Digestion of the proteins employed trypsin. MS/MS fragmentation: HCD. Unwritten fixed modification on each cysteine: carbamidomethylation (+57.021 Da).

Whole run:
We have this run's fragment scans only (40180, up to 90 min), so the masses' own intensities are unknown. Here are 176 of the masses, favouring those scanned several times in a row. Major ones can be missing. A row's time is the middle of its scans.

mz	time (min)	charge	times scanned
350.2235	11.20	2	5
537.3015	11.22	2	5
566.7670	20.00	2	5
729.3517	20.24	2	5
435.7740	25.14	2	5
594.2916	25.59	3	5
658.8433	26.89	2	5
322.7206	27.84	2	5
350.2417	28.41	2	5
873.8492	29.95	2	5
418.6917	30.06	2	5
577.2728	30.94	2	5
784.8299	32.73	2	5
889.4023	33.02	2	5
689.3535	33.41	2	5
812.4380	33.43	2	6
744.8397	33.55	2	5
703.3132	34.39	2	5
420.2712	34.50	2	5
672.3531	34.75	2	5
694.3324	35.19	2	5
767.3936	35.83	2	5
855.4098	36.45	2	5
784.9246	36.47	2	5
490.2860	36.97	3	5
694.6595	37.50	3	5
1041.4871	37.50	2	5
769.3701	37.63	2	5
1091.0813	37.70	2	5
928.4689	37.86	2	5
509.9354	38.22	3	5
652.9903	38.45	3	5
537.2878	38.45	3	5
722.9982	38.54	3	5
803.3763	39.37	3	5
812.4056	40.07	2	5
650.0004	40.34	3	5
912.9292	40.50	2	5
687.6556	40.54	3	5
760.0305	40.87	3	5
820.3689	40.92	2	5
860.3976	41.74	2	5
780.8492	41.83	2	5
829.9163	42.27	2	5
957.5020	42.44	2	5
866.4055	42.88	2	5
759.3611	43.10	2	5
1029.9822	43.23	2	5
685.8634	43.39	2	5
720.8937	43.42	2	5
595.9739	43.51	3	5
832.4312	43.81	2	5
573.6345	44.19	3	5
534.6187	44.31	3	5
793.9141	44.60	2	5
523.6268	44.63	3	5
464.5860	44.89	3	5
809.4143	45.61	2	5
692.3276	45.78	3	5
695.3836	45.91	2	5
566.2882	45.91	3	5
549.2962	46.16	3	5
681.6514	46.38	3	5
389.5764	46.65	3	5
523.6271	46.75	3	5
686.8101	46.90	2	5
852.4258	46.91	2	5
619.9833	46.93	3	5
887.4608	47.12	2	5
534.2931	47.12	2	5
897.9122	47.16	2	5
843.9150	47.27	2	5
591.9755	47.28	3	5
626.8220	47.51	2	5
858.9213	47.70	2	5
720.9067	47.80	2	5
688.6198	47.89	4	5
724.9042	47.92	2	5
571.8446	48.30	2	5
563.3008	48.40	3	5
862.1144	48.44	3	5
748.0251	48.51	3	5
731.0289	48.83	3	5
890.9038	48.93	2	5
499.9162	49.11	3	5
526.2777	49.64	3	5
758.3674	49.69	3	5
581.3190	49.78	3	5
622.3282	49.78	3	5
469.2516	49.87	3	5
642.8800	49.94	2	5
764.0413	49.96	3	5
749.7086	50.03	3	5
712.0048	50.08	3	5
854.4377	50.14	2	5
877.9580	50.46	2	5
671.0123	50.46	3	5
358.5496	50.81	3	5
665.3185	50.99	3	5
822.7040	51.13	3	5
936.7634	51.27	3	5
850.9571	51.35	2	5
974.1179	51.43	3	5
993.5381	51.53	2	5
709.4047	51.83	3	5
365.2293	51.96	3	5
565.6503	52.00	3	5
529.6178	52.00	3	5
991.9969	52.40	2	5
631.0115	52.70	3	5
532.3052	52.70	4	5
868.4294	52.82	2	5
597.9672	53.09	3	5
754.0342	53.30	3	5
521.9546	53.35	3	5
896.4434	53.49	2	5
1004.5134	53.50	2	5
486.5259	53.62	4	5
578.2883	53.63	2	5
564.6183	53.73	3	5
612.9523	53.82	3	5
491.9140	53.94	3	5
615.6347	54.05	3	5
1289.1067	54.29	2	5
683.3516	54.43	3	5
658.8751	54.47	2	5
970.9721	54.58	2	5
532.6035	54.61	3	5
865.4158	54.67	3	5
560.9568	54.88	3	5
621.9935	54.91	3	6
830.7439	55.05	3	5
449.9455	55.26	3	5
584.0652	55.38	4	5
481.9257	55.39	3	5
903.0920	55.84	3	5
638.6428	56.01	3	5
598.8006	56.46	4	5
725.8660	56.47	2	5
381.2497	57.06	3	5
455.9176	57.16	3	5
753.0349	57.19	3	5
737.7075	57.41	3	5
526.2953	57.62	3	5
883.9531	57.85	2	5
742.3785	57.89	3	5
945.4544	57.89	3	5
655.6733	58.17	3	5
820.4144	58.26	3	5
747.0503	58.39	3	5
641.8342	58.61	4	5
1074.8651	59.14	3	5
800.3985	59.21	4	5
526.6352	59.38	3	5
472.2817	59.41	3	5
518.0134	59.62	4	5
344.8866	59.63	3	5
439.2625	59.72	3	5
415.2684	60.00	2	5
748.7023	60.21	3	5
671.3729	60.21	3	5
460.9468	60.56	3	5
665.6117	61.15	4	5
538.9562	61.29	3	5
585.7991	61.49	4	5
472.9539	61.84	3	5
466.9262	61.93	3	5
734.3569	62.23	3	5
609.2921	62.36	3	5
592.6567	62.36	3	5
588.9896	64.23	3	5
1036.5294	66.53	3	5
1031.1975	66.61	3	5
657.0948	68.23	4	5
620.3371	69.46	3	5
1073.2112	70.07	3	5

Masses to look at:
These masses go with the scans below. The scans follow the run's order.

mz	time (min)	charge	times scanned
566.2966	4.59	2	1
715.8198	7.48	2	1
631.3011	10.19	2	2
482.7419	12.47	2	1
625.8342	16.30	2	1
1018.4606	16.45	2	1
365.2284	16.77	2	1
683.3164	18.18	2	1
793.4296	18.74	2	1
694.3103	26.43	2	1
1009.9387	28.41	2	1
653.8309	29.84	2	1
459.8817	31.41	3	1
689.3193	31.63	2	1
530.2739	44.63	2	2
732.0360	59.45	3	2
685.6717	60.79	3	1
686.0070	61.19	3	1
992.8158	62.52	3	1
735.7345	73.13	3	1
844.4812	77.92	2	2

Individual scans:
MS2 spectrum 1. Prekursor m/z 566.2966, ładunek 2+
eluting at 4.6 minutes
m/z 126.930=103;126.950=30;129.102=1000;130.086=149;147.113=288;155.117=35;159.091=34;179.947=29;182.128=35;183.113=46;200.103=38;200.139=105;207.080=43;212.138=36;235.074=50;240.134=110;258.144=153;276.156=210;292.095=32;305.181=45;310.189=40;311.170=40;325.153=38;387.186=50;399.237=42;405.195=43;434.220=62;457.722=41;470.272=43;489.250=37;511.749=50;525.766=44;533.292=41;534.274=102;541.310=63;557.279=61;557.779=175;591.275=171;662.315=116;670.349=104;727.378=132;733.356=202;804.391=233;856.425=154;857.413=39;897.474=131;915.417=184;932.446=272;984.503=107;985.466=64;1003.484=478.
Assignments: [(147.11, "y1"), (276.16, "y2"), (405.20, "y3"), (591.28, "y4"), (662.32, "y5"), (733.36, "y6"), (804.39, "y7"), (932.45, "y8"), (1003.48, "y9"), (200.14, "b2"), (399.24, "b4"), (470.27, "b5"), (541.31, "b6"), (727.38, "b7"), (856.43, "b8"), (985.47, "b9"), (129.10, "y1-H2O"), (130.09, "y1-NH3"), (258.14, "y2-H2O"), (387.19, "y3-H2O"), (915.42, "y8-NH3"), (457.72, "y8-H2O^2"), (182.13, "b2-H2O"), (183.11, "b2-NH3"), (310.19, "b3-H2O"), (311.17, "b3-NH3"), (557.28, "p-H2O^2"), (557.78, "p-NH3^2"), (200.10, "int AQ"), (159.09, "imm. W")]
Leading candidate: KAQAAAWEEK
Est. probability: 0.90

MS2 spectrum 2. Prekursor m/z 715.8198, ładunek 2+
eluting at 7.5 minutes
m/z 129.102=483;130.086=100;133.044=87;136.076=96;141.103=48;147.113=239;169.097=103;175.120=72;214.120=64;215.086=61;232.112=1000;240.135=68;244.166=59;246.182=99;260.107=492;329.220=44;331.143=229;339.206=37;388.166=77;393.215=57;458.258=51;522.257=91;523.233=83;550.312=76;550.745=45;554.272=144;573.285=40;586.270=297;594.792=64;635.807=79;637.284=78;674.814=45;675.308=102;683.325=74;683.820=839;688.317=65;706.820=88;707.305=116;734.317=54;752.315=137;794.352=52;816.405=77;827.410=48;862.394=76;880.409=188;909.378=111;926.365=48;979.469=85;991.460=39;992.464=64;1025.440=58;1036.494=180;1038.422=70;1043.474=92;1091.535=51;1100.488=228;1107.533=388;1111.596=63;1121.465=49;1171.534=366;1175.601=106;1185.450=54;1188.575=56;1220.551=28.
Assignments: [(147.11, "y1"), (246.18, "y2"), (393.22, "y3"), (522.26, "y4"), (637.28, "y5"), (752.32, "y6"), (880.41, "y7"), (1043.47, "y8"), (1100.49, "y9"), (550.75, "y9^2"), (1171.53, "y10"), (586.27, "y10^2"), (635.81, "y11^2"), (260.11, "b2"), (331.14, "b3"), (388.17, "b4"), (794.35, "b7"), (909.38, "b8"), (1038.42, "b9"), (1185.45, "b10"), (129.10, "y1-H2O"), (130.09, "y1-NH3"), (329.22, "y3-CH4SO"), (458.26, "y4-CH4SO"), (573.29, "y5-CH4SO"), (688.32, "y6-CH4SO"), (816.41, "y7-CH4SO"), (862.39, "y7-H2O"), (979.47, "y8-CH4SO"), (1036.49, "y9-CH4SO"), (1107.53, "y10-CH4SO"), (554.27, "y10-CH4SO^2"), (1121.47, "b10-CH4SO"), (133.04, "a1"), (232.11, "a2"), (683.82, "p-CH4SO^2"), (706.82, "p-H2O^2"), (707.31, "p-NH3^2"), (136.08, "imm. Y")]
Leading candidate: CVAGYKDDEM(+15.99)VK
Est. probability: 0.99

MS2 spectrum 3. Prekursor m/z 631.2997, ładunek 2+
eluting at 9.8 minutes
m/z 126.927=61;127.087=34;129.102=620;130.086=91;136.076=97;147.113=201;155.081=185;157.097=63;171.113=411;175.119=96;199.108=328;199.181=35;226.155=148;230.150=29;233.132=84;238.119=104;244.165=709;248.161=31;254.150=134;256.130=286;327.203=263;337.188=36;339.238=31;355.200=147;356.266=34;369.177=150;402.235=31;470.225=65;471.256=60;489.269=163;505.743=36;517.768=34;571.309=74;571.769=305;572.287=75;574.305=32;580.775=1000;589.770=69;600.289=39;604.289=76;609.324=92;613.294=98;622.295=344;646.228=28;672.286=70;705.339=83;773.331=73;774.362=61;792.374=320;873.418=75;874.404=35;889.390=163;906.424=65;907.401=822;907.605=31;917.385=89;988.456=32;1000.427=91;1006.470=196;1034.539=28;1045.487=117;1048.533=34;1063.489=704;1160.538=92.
Assignments: [(147.11, "y1"), (244.17, "y2"), (402.24, "y4"), (489.27, "y5"), (604.29, "y6"), (705.34, "y7"), (792.37, "y8"), (907.40, "y9"), (1006.47, "y10"), (1063.49, "y11"), (1160.54, "y12"), (580.78, "y12^2"), (199.11, "b2"), (256.13, "b3"), (355.20, "b4"), (470.23, "b5"), (773.33, "b8"), (917.39, "b10"), (129.10, "y1-H2O"), (130.09, "y1-NH3"), (226.16, "y2-H2O"), (327.20, "y3-H2O"), (471.26, "y5-H2O"), (774.36, "y8-H2O"), (889.39, "y9-H2O"), (988.46, "y10-H2O"), (1045.49, "y11-H2O"), (571.77, "y12-H2O^2"), (238.12, "b3-H2O"), (337.19, "b4-H2O"), (1000.43, "b11-H2O"), (171.11, "a2"), (622.30, "p-H2O^2"), (127.09, "int PG-CO"), (155.08, "int PG"), (157.10, "int GV"), (254.15, "int PGV"), (369.18, "int PGVD")]
Leading candidate: TPGVDSTDSGTPK
Est. probability: 0.99

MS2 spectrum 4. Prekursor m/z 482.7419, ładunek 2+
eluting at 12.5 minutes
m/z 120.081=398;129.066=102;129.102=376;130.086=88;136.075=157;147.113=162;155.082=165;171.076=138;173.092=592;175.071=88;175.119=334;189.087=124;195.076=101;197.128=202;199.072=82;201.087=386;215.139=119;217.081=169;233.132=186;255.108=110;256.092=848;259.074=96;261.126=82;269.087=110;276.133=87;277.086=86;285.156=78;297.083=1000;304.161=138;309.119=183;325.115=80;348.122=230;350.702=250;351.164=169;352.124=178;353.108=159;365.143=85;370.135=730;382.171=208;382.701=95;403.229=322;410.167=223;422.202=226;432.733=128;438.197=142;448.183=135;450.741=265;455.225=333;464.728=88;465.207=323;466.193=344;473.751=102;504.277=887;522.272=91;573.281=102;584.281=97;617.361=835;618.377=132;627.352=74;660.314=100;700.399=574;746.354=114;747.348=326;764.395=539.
Assignments: [(175.12, "y1"), (304.16, "y2"), (403.23, "y3"), (504.28, "y4"), (617.36, "y5"), (764.40, "y6"), (382.70, "y6^2"), (201.09, "b2"), (348.12, "b3"), (700.40, "y6-CH4SO"), (350.70, "y6-CH4SO^2"), (173.09, "a2"), (450.74, "p-CH4SO^2")]
Leading candidate: AEM(+15.99)LTVER
Est. probability: 0.99

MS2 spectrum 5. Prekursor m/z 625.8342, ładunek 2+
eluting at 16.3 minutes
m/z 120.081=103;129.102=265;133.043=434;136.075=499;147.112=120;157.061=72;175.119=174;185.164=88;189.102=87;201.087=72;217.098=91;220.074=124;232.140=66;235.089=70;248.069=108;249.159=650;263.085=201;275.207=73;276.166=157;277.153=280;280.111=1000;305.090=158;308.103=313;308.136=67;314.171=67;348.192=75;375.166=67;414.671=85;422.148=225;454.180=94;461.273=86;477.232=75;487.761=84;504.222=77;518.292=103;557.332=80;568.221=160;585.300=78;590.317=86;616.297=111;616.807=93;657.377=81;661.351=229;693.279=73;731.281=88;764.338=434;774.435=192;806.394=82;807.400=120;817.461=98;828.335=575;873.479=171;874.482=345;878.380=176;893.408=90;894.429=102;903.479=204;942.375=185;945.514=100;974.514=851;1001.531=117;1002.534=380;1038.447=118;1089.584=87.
Assignments: [(147.11, "y1"), (275.21, "y2"), (461.27, "y4"), (774.44, "y7"), (903.48, "y8"), (974.51, "y9"), (487.76, "y9^2"), (277.15, "b2"), (348.19, "b3"), (477.23, "b4"), (590.32, "b5"), (661.35, "b6"), (129.10, "y1-H2O"), (249.16, "a2"), (314.17, "int LAE"), (136.08, "imm. Y")]
Leading candidate: YLAEIAEGEKK
Est. probability: 0.99

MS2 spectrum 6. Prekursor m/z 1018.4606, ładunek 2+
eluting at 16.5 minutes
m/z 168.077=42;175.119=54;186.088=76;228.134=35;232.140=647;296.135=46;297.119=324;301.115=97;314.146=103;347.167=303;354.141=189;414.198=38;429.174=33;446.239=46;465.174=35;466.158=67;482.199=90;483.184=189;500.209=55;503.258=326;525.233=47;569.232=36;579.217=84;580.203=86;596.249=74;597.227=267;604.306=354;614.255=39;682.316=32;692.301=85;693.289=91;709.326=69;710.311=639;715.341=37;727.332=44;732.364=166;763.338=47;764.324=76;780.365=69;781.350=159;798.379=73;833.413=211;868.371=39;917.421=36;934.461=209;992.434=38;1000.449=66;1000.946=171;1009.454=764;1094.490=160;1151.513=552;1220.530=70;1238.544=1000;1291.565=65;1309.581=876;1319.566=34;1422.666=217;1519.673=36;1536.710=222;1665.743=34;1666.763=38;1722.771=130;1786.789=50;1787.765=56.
Assignments: [(175.12, "y1"), (232.14, "y2"), (347.17, "y3"), (446.24, "y4"), (503.26, "y5"), (604.31, "y6"), (732.36, "y7"), (833.41, "y8"), (934.46, "y9"), (1094.49, "y10"), (1151.51, "y11"), (1238.54, "y12"), (1309.58, "y13"), (1422.67, "y14"), (1536.71, "y15"), (1665.74, "y16"), (1722.77, "y17"), (186.09, "b2"), (314.15, "b3"), (500.21, "b5"), (614.26, "b6"), (727.33, "b7"), (798.38, "b8"), (715.34, "y7-NH3"), (1220.53, "y12-H2O"), (1291.57, "y13-H2O"), (1519.67, "y15-NH3"), (168.08, "b2-H2O"), (296.14, "b3-H2O"), (297.12, "b3-NH3"), (354.14, "b4-NH3"), (482.20, "b5-H2O"), (483.18, "b5-NH3"), (596.25, "b6-H2O"), (597.23, "b6-NH3"), (709.33, "b7-H2O"), (710.31, "b7-NH3"), (780.37, "b8-H2O"), (781.35, "b8-NH3"), (1787.77, "b18-NH3"), (1009.45, "p-H2O^2"), (228.13, "int NL"), (301.12, "int GEN"), (414.20, "int GENL"), (429.17, "int QGEN")]
Leading candidate: QGQGENLASGCTTQTGVDGR
Est. probability: 0.99

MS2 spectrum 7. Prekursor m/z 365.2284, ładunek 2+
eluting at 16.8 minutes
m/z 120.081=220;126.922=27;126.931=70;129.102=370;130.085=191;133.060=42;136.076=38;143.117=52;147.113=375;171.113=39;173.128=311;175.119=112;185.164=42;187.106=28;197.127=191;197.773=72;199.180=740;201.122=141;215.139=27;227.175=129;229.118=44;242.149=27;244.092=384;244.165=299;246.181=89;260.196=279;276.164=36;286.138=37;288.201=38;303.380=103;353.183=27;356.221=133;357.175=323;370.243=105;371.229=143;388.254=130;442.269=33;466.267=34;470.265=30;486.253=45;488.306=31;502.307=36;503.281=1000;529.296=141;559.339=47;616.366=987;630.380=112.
Assignments: [(147.11, "y1"), (260.20, "y2"), (488.31, "y4"), (559.34, "y5"), (616.37, "y6"), (171.11, "b2"), (242.15, "b3"), (357.18, "b4"), (470.27, "b5"), (129.10, "y1-H2O"), (130.09, "y1-NH3"), (143.12, "a2"), (356.22, "p-H2O^2"), (244.09, "int GAD")]
Leading candidate: IGADIIK
Est. probability: 0.45
Runners-up: IGADLLK (0.45)
The I/L forms fit the peaks equally well.

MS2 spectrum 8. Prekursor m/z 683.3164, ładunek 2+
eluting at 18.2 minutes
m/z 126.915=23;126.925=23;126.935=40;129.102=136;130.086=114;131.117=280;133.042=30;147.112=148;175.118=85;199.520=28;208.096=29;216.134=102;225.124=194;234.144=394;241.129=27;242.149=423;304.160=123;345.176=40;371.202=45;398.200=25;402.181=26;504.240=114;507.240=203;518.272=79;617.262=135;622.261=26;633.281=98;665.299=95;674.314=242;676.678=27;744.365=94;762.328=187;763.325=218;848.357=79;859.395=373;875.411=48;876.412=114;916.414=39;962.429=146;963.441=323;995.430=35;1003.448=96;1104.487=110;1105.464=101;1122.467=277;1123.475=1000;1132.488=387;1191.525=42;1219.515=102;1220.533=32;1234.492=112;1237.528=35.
Assignments: [(147.11, "y1"), (234.14, "y2"), (507.24, "y5"), (622.26, "y6"), (848.36, "y8"), (995.43, "y9"), (371.20, "b3"), (518.27, "b4"), (744.37, "b6"), (859.40, "b7"), (916.41, "b8"), (1003.45, "b9"), (1132.49, "b10"), (1219.52, "b11"), (129.10, "y1-H2O"), (130.09, "y1-NH3"), (216.13, "y2-H2O"), (345.18, "y3-H2O"), (1104.49, "a10"), (1191.53, "a11"), (674.31, "p-H2O^2")]
Leading candidate: (+42.01)-ATRFPEDGSESK
Est. probability: 0.99

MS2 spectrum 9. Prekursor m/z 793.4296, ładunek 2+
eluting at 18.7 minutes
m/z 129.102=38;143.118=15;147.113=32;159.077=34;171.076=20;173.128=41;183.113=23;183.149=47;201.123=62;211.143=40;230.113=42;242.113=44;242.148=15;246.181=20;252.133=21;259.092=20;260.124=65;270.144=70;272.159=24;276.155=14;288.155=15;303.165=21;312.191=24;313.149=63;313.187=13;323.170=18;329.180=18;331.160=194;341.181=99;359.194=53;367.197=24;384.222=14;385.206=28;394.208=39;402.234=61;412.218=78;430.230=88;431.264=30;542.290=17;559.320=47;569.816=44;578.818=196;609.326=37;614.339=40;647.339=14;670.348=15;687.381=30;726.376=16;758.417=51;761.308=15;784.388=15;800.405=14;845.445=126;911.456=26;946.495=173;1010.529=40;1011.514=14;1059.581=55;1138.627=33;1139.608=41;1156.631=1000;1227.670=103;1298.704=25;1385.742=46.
Assignments: [(147.11, "y1"), (246.18, "y2"), (431.26, "y4"), (559.32, "y5"), (687.38, "y6"), (758.42, "y7"), (845.45, "y8"), (946.50, "y9"), (1059.58, "y10"), (1156.63, "y11"), (578.82, "y11^2"), (1227.67, "y12"), (614.34, "y12^2"), (1298.70, "y13"), (1385.74, "y14"), (201.12, "b2"), (288.16, "b3"), (359.19, "b4"), (430.23, "b5"), (129.10, "y1-H2O"), (542.29, "y5-NH3"), (670.35, "y6-NH3"), (1138.63, "y11-H2O"), (1139.61, "y11-NH3"), (569.82, "y11-H2O^2"), (183.11, "b2-H2O"), (270.14, "b3-H2O"), (341.18, "b4-H2O"), (412.22, "b5-H2O"), (173.13, "a2"), (402.23, "a5"), (159.08, "int SA"), (183.15, "int PL-CO"), (211.14, "int PL"), (230.11, "int SAA"), (242.11, "int TSA-H2O"), (260.12, "int TSA"), (312.19, "int PLT"), (331.16, "int TSAA")]
Leading candidate: VTSAAPLTSAQQGQVK
Est. probability: 0.99

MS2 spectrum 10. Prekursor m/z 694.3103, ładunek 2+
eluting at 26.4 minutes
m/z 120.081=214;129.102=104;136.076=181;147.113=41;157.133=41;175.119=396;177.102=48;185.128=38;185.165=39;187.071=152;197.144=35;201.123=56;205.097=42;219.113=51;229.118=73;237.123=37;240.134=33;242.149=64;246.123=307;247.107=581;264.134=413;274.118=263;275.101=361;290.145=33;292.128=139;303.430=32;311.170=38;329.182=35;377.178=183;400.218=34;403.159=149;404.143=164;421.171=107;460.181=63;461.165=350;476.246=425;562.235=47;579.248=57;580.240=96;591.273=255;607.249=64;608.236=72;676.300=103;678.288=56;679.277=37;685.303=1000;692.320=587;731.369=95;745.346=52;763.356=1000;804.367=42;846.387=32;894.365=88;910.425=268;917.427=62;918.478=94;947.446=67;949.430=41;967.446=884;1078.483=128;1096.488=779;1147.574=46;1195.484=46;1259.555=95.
Assignments: [(175.12, "y1"), (290.15, "y2"), (377.18, "y3"), (476.25, "y4"), (591.27, "y5"), (692.32, "y6"), (763.36, "y7"), (910.43, "y8"), (967.45, "y9"), (1096.49, "y10"), (1259.56, "y11"), (292.13, "b2"), (421.17, "b3"), (745.35, "y7-H2O"), (949.43, "y9-H2O"), (1078.48, "y10-H2O"), (274.12, "b2-H2O"), (275.10, "b2-NH3"), (403.16, "b3-H2O"), (404.14, "b3-NH3"), (460.18, "b4-H2O"), (461.17, "b4-NH3"), (607.25, "b5-H2O"), (608.24, "b5-NH3"), (678.29, "b6-H2O"), (679.28, "b6-NH3"), (894.37, "b8-H2O"), (1195.48, "b11-H2O"), (264.13, "a2"), (685.30, "p-H2O^2"), (177.10, "int GF-CO"), (187.07, "int EG"), (205.10, "int GF"), (219.11, "int FA"), (120.08, "imm. F"), (136.08, "imm. Y")]
Leading candidate: QYEGFATDVSDR
Est. probability: 0.99

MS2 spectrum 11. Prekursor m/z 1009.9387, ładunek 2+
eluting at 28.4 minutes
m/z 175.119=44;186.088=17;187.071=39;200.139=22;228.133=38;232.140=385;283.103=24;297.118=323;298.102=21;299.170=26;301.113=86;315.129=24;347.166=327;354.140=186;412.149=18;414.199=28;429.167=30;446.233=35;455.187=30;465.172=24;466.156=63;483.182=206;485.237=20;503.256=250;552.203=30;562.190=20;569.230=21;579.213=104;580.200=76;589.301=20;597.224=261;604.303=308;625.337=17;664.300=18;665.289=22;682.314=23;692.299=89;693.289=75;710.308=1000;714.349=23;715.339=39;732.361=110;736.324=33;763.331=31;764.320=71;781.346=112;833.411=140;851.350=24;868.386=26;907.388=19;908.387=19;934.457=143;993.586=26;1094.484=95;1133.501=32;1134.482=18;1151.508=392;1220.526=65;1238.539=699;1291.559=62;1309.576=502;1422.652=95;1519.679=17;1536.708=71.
Relative to scan 6, this peptide measures about 17.04 Da lighter. Recurring here: scan 6's y8, y9, y10, y11, y12, y13, y14 and y15. Shifted by that mass: that scan's b6 to 597.22, b8 to 781.35.
Assignments: [(175.12, "y1"), (232.14, "y2"), (347.17, "y3"), (446.23, "y4"), (503.26, "y5"), (604.30, "y6"), (732.36, "y7"), (833.41, "y8"), (934.46, "y9"), (1094.48, "y10"), (1151.51, "y11"), (1238.54, "y12"), (1309.58, "y13"), (1422.65, "y14"), (1536.71, "y15"), (297.12, "b3"), (354.14, "b4"), (483.18, "b5"), (597.22, "b6"), (710.31, "b7"), (781.35, "b8"), (714.35, "y7-H2O"), (715.34, "y7-NH3"), (1133.50, "y11-H2O"), (1134.48, "y11-NH3"), (1220.53, "y12-H2O"), (1291.56, "y13-H2O"), (1519.68, "y15-NH3"), (465.17, "b5-H2O"), (466.16, "b5-NH3"), (579.21, "b6-H2O"), (580.20, "b6-NH3"), (692.30, "b7-H2O"), (763.33, "b8-H2O"), (764.32, "b8-NH3"), (851.35, "b9-NH3"), (907.39, "b10-H2O"), (455.19, "a5"), (569.23, "a6"), (682.31, "a7"), (186.09, "int GQ"), (187.07, "int GE"), (200.14, "int NL-CO"), (228.13, "int NL"), (283.10, "int GEN-H2O"), (299.17, "int NLA"), (301.11, "int GEN"), (315.13, "int QGE"), (414.20, "int GENL"), (908.39, "b10-H2O isotope")]
Leading candidate: (-17.03)-QGQGENLASGCTTQTGVDGR
Est. probability: 0.90

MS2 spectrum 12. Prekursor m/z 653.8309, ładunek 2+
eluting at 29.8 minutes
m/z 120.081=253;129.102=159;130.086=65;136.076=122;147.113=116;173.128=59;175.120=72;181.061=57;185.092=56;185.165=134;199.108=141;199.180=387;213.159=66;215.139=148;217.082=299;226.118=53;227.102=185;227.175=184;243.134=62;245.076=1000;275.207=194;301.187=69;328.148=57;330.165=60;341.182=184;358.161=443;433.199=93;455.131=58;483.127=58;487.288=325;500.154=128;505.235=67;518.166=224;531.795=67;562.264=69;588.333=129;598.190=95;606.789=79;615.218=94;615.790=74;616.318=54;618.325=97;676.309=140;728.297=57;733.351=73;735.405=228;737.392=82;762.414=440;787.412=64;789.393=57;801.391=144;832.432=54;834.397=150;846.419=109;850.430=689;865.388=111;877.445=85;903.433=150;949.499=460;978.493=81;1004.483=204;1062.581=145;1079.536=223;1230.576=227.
Assignments: [(147.11, "y1"), (275.21, "y2"), (487.29, "y4"), (588.33, "y5"), (735.41, "y6"), (850.43, "y7"), (949.50, "y8"), (1062.58, "y9"), (531.80, "y9^2"), (245.08, "b2"), (358.16, "b3"), (129.10, "y1-H2O"), (130.09, "y1-NH3"), (217.08, "a2"), (330.17, "a3"), (185.17, "int LV-CO"), (199.11, "int TP"), (213.16, "int LV"), (215.14, "int EL-CO"), (243.13, "int EL"), (341.18, "int PDK"), (120.08, "imm. F")]
Leading candidate: DELVDFTPDKK
Est. probability: 0.99

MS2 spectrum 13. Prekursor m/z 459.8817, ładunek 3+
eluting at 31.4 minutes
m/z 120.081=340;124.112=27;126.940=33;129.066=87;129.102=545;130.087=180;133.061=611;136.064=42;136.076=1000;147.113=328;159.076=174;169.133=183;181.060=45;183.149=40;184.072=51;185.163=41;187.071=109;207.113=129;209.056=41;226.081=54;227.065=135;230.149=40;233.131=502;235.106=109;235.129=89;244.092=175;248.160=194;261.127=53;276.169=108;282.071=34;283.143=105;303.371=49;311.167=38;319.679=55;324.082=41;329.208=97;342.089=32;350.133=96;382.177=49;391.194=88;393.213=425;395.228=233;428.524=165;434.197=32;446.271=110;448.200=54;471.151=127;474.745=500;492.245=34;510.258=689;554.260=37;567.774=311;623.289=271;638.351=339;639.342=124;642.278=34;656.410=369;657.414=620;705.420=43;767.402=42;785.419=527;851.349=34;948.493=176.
Assignments: [(147.11, "y1"), (248.16, "y2"), (395.23, "y3"), (510.26, "y4"), (638.35, "y5"), (319.68, "y5^2"), (785.42, "y6"), (393.21, "y6^2"), (474.75, "y7^2"), (567.77, "y9^2"), (244.09, "b2"), (129.10, "y1-H2O"), (130.09, "y1-NH3"), (230.15, "y2-H2O"), (492.25, "y4-H2O"), (311.17, "y5-NH3^2"), (767.40, "y6-H2O"), (623.29, "y10-NH3^2"), (226.08, "b2-H2O"), (227.07, "b2-NH3"), (851.35, "b7-NH3"), (159.08, "int DA-CO"), (187.07, "int DA"), (207.11, "int AY-CO"), (235.11, "int AY"), (276.17, "int FK"), (350.13, "int DAY"), (382.18, "int AYF"), (391.19, "int FKD"), (554.26, "int YFKD"), (120.08, "imm. F"), (136.08, "imm. Y")]
Leading candidate: DQDAYFKDFTK
Est. probability: 0.99

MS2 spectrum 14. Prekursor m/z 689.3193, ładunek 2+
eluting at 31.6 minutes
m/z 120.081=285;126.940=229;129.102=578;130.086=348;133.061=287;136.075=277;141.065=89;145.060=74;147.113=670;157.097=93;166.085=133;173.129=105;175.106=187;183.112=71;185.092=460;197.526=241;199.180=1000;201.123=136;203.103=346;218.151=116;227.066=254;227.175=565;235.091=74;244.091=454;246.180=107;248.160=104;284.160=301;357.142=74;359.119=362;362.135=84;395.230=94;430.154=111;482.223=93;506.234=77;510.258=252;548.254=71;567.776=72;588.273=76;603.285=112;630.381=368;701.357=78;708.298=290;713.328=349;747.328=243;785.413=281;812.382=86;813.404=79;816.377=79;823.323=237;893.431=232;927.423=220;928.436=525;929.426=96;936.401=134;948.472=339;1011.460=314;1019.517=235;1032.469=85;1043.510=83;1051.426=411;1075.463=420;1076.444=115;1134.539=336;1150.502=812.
The same neutral mass as scan 13, in a different charge state and at about the same time. The peaks in common include scan 13's b2, y1, y2, y3, y4, y6 and y9^2.
Assignments: [(147.11, "y1"), (248.16, "y2"), (395.23, "y3"), (510.26, "y4"), (785.41, "y6"), (948.47, "y7"), (1019.52, "y8"), (1134.54, "y9"), (567.78, "y9^2"), (244.09, "b2"), (359.12, "b3"), (430.15, "b4"), (129.10, "y1-H2O"), (130.09, "y1-NH3"), (227.07, "b2-NH3"), (120.08, "imm. F"), (136.08, "imm. Y")]
Leading candidate: DQDAYFKDFTK
Est. probability: 0.99

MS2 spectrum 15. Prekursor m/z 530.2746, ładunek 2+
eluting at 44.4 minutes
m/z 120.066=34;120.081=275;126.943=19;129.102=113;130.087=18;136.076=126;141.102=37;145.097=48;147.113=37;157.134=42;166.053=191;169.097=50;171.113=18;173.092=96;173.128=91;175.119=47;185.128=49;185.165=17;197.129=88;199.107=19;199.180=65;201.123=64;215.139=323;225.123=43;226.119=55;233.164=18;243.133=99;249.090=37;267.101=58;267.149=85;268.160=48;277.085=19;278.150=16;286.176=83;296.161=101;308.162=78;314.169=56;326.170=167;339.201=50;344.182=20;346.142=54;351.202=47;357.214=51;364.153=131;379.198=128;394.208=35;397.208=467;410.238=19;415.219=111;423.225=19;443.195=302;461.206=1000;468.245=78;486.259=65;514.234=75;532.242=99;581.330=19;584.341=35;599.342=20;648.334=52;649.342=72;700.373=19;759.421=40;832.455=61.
Assignments: [(166.05, "y1"), (267.10, "y2"), (364.15, "y3"), (461.21, "y4"), (532.24, "y5"), (243.13, "b2"), (344.18, "b3"), (415.22, "b4"), (599.34, "b6"), (249.09, "y2-H2O"), (346.14, "y3-H2O"), (443.20, "y4-H2O"), (468.25, "y5-CH4SO"), (514.23, "y5-H2O"), (225.12, "b2-H2O"), (326.17, "b3-H2O"), (397.21, "b4-H2O"), (581.33, "b6-H2O"), (215.14, "a2"), (141.10, "int AP-CO"), (145.10, "int TA-CO"), (157.13, "int AL-CO"), (169.10, "int AP"), (171.11, "int PT-CO"), (173.09, "int TA"), (185.13, "int AL"), (199.11, "int PT"), (278.15, "int PPT-H2O"), (286.18, "int ITA"), (296.16, "int PPT"), (357.21, "int TALA")]
Leading candidate: EITALAPPTM(+15.99)
Est. probability: 0.99

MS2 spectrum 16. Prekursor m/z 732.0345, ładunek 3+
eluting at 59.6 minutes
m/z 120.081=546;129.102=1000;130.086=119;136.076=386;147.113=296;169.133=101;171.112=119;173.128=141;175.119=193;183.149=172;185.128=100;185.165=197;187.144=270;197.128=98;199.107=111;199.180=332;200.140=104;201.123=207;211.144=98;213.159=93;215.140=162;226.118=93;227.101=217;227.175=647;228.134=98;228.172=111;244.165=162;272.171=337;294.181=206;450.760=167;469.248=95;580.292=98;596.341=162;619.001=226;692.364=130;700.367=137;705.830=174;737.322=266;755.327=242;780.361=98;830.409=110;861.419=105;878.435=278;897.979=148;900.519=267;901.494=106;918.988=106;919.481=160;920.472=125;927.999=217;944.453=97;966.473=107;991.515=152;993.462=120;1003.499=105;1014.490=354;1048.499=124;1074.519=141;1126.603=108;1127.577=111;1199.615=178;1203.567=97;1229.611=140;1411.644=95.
Assignments: [(147.11, "y1"), (700.37, "y6"), (1014.49, "y9"), (1127.58, "y10"), (755.33, "b7"), (129.10, "y1-H2O"), (130.09, "y1-NH3"), (228.17, "y2-H2O"), (737.32, "b7-H2O"), (1048.50, "b10-H2O"), (120.08, "imm. F"), (136.08, "imm. Y")]
Leading candidate: THTQDATPITLGQEFSGYVK at M+1
Est. probability: 0.90

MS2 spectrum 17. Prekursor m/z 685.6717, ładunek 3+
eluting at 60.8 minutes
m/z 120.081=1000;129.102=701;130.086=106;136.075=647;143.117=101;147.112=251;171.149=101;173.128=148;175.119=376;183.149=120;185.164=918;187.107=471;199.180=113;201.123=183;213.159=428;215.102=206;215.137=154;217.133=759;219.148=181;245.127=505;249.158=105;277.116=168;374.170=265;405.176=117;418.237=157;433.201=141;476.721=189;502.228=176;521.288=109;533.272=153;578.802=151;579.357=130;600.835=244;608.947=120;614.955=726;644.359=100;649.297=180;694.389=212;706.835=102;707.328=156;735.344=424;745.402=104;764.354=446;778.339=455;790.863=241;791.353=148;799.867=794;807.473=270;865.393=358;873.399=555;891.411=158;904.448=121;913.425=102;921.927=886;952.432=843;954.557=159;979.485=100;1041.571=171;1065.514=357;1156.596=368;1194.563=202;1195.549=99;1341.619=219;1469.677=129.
Assignments: [(175.12, "y1"), (418.24, "y3"), (533.27, "y4"), (707.33, "y6"), (764.35, "y7"), (865.39, "y8"), (433.20, "y8^2"), (952.43, "y9"), (476.72, "y9^2"), (1065.51, "y10"), (1194.56, "y11"), (1341.62, "y12"), (706.84, "y13^2"), (1469.68, "y14"), (735.34, "y14^2"), (799.87, "y15^2"), (873.40, "y16^2"), (921.93, "y17^2"), (614.96, "y17^3"), (213.16, "b2"), (374.17, "y7-NH3^2"), (790.86, "y15-H2O^2"), (791.35, "y15-NH3^2"), (913.43, "y17-NH3^2"), (185.16, "a2"), (173.13, "int IS-CO"), (201.12, "int IS"), (217.13, "int PF-CO"), (245.13, "int PF"), (277.12, "int FE"), (405.18, "int FEGA"), (502.23, "int PFEGA"), (649.30, "int PFEGAF"), (120.08, "imm. F")]
Leading candidate: IVPFEGAFEISTGSSDKDR
Est. probability: 0.99

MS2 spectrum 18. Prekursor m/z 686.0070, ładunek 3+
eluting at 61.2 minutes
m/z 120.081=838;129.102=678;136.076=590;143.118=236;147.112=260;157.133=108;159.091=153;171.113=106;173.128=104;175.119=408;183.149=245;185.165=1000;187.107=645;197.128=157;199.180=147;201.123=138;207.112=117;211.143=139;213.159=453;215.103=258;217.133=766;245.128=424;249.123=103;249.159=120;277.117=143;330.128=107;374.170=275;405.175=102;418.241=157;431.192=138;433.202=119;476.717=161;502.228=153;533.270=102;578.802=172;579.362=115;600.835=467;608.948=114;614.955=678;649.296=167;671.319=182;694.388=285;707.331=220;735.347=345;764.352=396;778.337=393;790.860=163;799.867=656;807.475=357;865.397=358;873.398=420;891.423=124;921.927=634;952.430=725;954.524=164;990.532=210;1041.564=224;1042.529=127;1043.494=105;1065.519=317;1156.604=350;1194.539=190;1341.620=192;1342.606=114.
Assignments: [(175.12, "y1"), (418.24, "y3"), (533.27, "y4"), (707.33, "y6"), (764.35, "y7"), (865.40, "y8"), (433.20, "y8^2"), (952.43, "y9"), (476.72, "y9^2"), (1065.52, "y10"), (1341.62, "y12"), (671.32, "y12^2"), (735.35, "y14^2"), (799.87, "y15^2"), (873.40, "y16^2"), (921.93, "y17^2"), (614.96, "y17^3"), (213.16, "b2"), (374.17, "y7-NH3^2"), (790.86, "y15-H2O^2"), (185.17, "a2"), (173.13, "int IS-CO"), (197.13, "int VP"), (201.12, "int IS"), (217.13, "int PF-CO"), (245.13, "int PF"), (249.12, "int FE-CO"), (277.12, "int FE"), (405.18, "int FEGA"), (431.19, "int PFEG"), (502.23, "int PFEGA"), (649.30, "int PFEGAF"), (120.08, "imm. F")]
Leading candidate: IVPFEGAFEISTGSSDKDR at M+1
Est. probability: 0.99

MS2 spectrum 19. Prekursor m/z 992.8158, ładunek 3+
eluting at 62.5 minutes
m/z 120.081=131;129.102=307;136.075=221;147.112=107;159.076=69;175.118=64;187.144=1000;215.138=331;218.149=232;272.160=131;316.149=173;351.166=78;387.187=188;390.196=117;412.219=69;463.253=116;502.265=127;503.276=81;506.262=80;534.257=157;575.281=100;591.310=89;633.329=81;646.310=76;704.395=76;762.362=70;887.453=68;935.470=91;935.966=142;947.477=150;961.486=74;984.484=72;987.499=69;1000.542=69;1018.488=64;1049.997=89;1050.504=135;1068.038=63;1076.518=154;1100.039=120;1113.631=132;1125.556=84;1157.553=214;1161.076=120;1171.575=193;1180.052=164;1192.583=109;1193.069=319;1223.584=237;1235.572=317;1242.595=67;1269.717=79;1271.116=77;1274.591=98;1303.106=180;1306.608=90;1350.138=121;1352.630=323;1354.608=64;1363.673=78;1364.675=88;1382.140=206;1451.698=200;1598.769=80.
Assignments: [(147.11, "y1"), (218.15, "y2"), (390.20, "y4"), (503.28, "y5"), (1235.57, "y11"), (1363.67, "y12"), (935.47, "y16^2"), (1050.00, "y18^2"), (215.14, "b2"), (272.16, "b3"), (129.10, "y1-H2O"), (316.15, "y3-NH3"), (1171.58, "y11-CH4SO"), (412.22, "b5-H2O"), (575.28, "b6-H2O"), (1018.49, "b19-H2O^2"), (187.14, "a2"), (120.08, "imm. F"), (136.08, "imm. Y"), (935.97, "y16^2 isotope"), (1050.50, "y18^2 isotope"), (1364.68, "y12 isotope")]
Leading candidate: TLGTGYADVDNPVFYKPNTCM(+15.99)LLGDAK
Est. probability: 0.90

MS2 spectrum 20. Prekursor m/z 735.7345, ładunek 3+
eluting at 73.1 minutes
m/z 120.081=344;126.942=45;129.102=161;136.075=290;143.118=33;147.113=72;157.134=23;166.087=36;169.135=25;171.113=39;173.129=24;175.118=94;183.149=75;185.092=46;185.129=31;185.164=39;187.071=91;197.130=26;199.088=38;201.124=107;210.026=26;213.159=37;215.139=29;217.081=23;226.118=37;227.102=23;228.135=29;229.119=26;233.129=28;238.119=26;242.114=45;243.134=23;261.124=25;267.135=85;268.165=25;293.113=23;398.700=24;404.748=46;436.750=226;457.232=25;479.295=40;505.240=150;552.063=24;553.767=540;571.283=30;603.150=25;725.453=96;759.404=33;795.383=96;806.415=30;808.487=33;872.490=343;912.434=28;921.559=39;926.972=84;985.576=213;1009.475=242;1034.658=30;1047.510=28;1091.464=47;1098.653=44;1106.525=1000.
Assignments: [(175.12, "y1"), (1009.48, "y8"), (505.24, "y8^2"), (1106.53, "y9"), (553.77, "y9^2"), (171.11, "b2"), (725.45, "b7"), (872.49, "b8"), (436.75, "b8^2"), (985.58, "b9"), (1098.65, "b10"), (808.49, "b8-CH4SO"), (1034.66, "b10-CH4SO"), (143.12, "a2"), (157.13, "int LA-CO"), (185.13, "int LA"), (215.14, "int EL-CO"), (227.10, "int PE"), (243.13, "int EL"), (120.08, "imm. F")]
Leading candidate: IGLKELAM(+15.99)ILPPEENFFAR at M+1
Est. probability: 0.90

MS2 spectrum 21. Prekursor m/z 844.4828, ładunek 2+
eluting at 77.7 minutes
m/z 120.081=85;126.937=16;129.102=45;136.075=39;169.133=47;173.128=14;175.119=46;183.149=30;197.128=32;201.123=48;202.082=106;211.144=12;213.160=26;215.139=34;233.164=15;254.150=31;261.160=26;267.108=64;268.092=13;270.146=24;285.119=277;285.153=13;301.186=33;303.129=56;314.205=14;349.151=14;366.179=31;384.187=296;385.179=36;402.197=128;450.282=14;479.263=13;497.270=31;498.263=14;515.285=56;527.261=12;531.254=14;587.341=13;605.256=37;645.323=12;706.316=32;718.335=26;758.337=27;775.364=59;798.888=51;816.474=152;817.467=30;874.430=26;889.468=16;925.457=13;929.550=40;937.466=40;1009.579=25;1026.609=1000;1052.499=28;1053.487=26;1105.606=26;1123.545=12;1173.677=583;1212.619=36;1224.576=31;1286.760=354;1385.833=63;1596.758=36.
Assignments: [(175.12, "y1"), (816.47, "y7"), (929.55, "y8"), (1026.61, "y9"), (1173.68, "y10"), (587.34, "y10^2"), (1286.76, "y11"), (1385.83, "y12"), (202.08, "b2"), (303.13, "b3"), (402.20, "b4"), (515.29, "b5"), (1009.58, "y9-NH3"), (285.12, "b3-H2O"), (384.19, "b4-H2O"), (497.27, "b5-H2O"), (645.32, "b6-NH3"), (169.13, "int PV-CO"), (173.13, "int TV-CO"), (183.15, "int PL-CO"), (197.13, "int PV"), (201.12, "int TV"), (211.14, "int PL"), (213.16, "int VI"), (233.16, "int IF-CO"), (261.16, "int IF"), (314.21, "int TVI"), (120.08, "imm. F")]
Leading candidate: NSTVIFPLPVNFLAR
Est. probability: 0.99

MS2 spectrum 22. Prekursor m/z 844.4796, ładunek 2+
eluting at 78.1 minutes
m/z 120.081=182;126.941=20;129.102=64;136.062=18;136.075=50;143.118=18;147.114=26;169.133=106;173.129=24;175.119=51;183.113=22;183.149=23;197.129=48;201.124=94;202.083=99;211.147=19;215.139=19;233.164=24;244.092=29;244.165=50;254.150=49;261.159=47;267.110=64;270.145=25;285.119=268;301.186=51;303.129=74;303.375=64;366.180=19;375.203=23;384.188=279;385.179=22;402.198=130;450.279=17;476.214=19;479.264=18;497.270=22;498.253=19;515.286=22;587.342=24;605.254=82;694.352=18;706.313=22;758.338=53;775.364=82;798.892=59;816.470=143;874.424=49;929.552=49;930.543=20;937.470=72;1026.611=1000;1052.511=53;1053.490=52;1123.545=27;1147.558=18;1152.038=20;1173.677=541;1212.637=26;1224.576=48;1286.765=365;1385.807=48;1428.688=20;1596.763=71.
The same precursor as scan 21 and at about the same time. The peaks in common include that scan's b5, y1, y7, y8, y9, y10, y10^2 and y11.
Assignments: [(175.12, "y1"), (816.47, "y7"), (929.55, "y8"), (1026.61, "y9"), (1173.68, "y10"), (587.34, "y10^2"), (1286.77, "y11"), (202.08, "b2"), (303.13, "b3"), (402.20, "b4"), (515.29, "b5"), (285.12, "b3-H2O"), (384.19, "b4-H2O"), (497.27, "b5-H2O"), (498.25, "b5-NH3"), (169.13, "int PV-CO"), (173.13, "int TV-CO"), (183.11, "int TV-H2O"), (197.13, "int PV"), (201.12, "int TV"), (233.16, "int IF-CO"), (261.16, "int IF"), (375.20, "int NFL"), (120.08, "imm. F")]
Leading candidate: NSTVIFPLPVNFLAR
Est. probability: 0.99

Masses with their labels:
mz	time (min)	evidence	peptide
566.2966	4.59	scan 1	KAQAAAWEEK
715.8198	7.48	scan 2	CVAGYKDDEM(+15.99)VK
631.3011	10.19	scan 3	TPGVDSTDSGTPK
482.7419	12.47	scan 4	AEM(+15.99)LTVER
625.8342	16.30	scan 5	YLAEIAEGEKK
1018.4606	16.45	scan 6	QGQGENLASGCTTQTGVDGR
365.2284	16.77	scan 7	IGADIIK (I or L uncertain)
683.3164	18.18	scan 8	(+42.01)-ATRFPEDGSESK
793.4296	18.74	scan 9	VTSAAPLTSAQQGQVK
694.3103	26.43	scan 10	QYEGFATDVSDR
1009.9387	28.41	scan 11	(-17.03)-QGQGENLASGCTTQTGVDGR
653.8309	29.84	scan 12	DELVDFTPDKK
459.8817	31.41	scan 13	DQDAYFKDFTK
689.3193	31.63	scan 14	DQDAYFKDFTK
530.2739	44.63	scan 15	EITALAPPTM(+15.99)
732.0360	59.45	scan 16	THTQDATPITLGQEFSGYVK at M+1
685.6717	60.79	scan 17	IVPFEGAFEISTGSSDKDR
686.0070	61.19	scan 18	IVPFEGAFEISTGSSDKDR at M+1
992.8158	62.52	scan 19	TLGTGYADVDNPVFYKPNTCM(+15.99)LLGDAK
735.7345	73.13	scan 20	IGLKELAM(+15.99)ILPPEENFFAR at M+1
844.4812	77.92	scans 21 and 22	NSTVIFPLPVNFLAR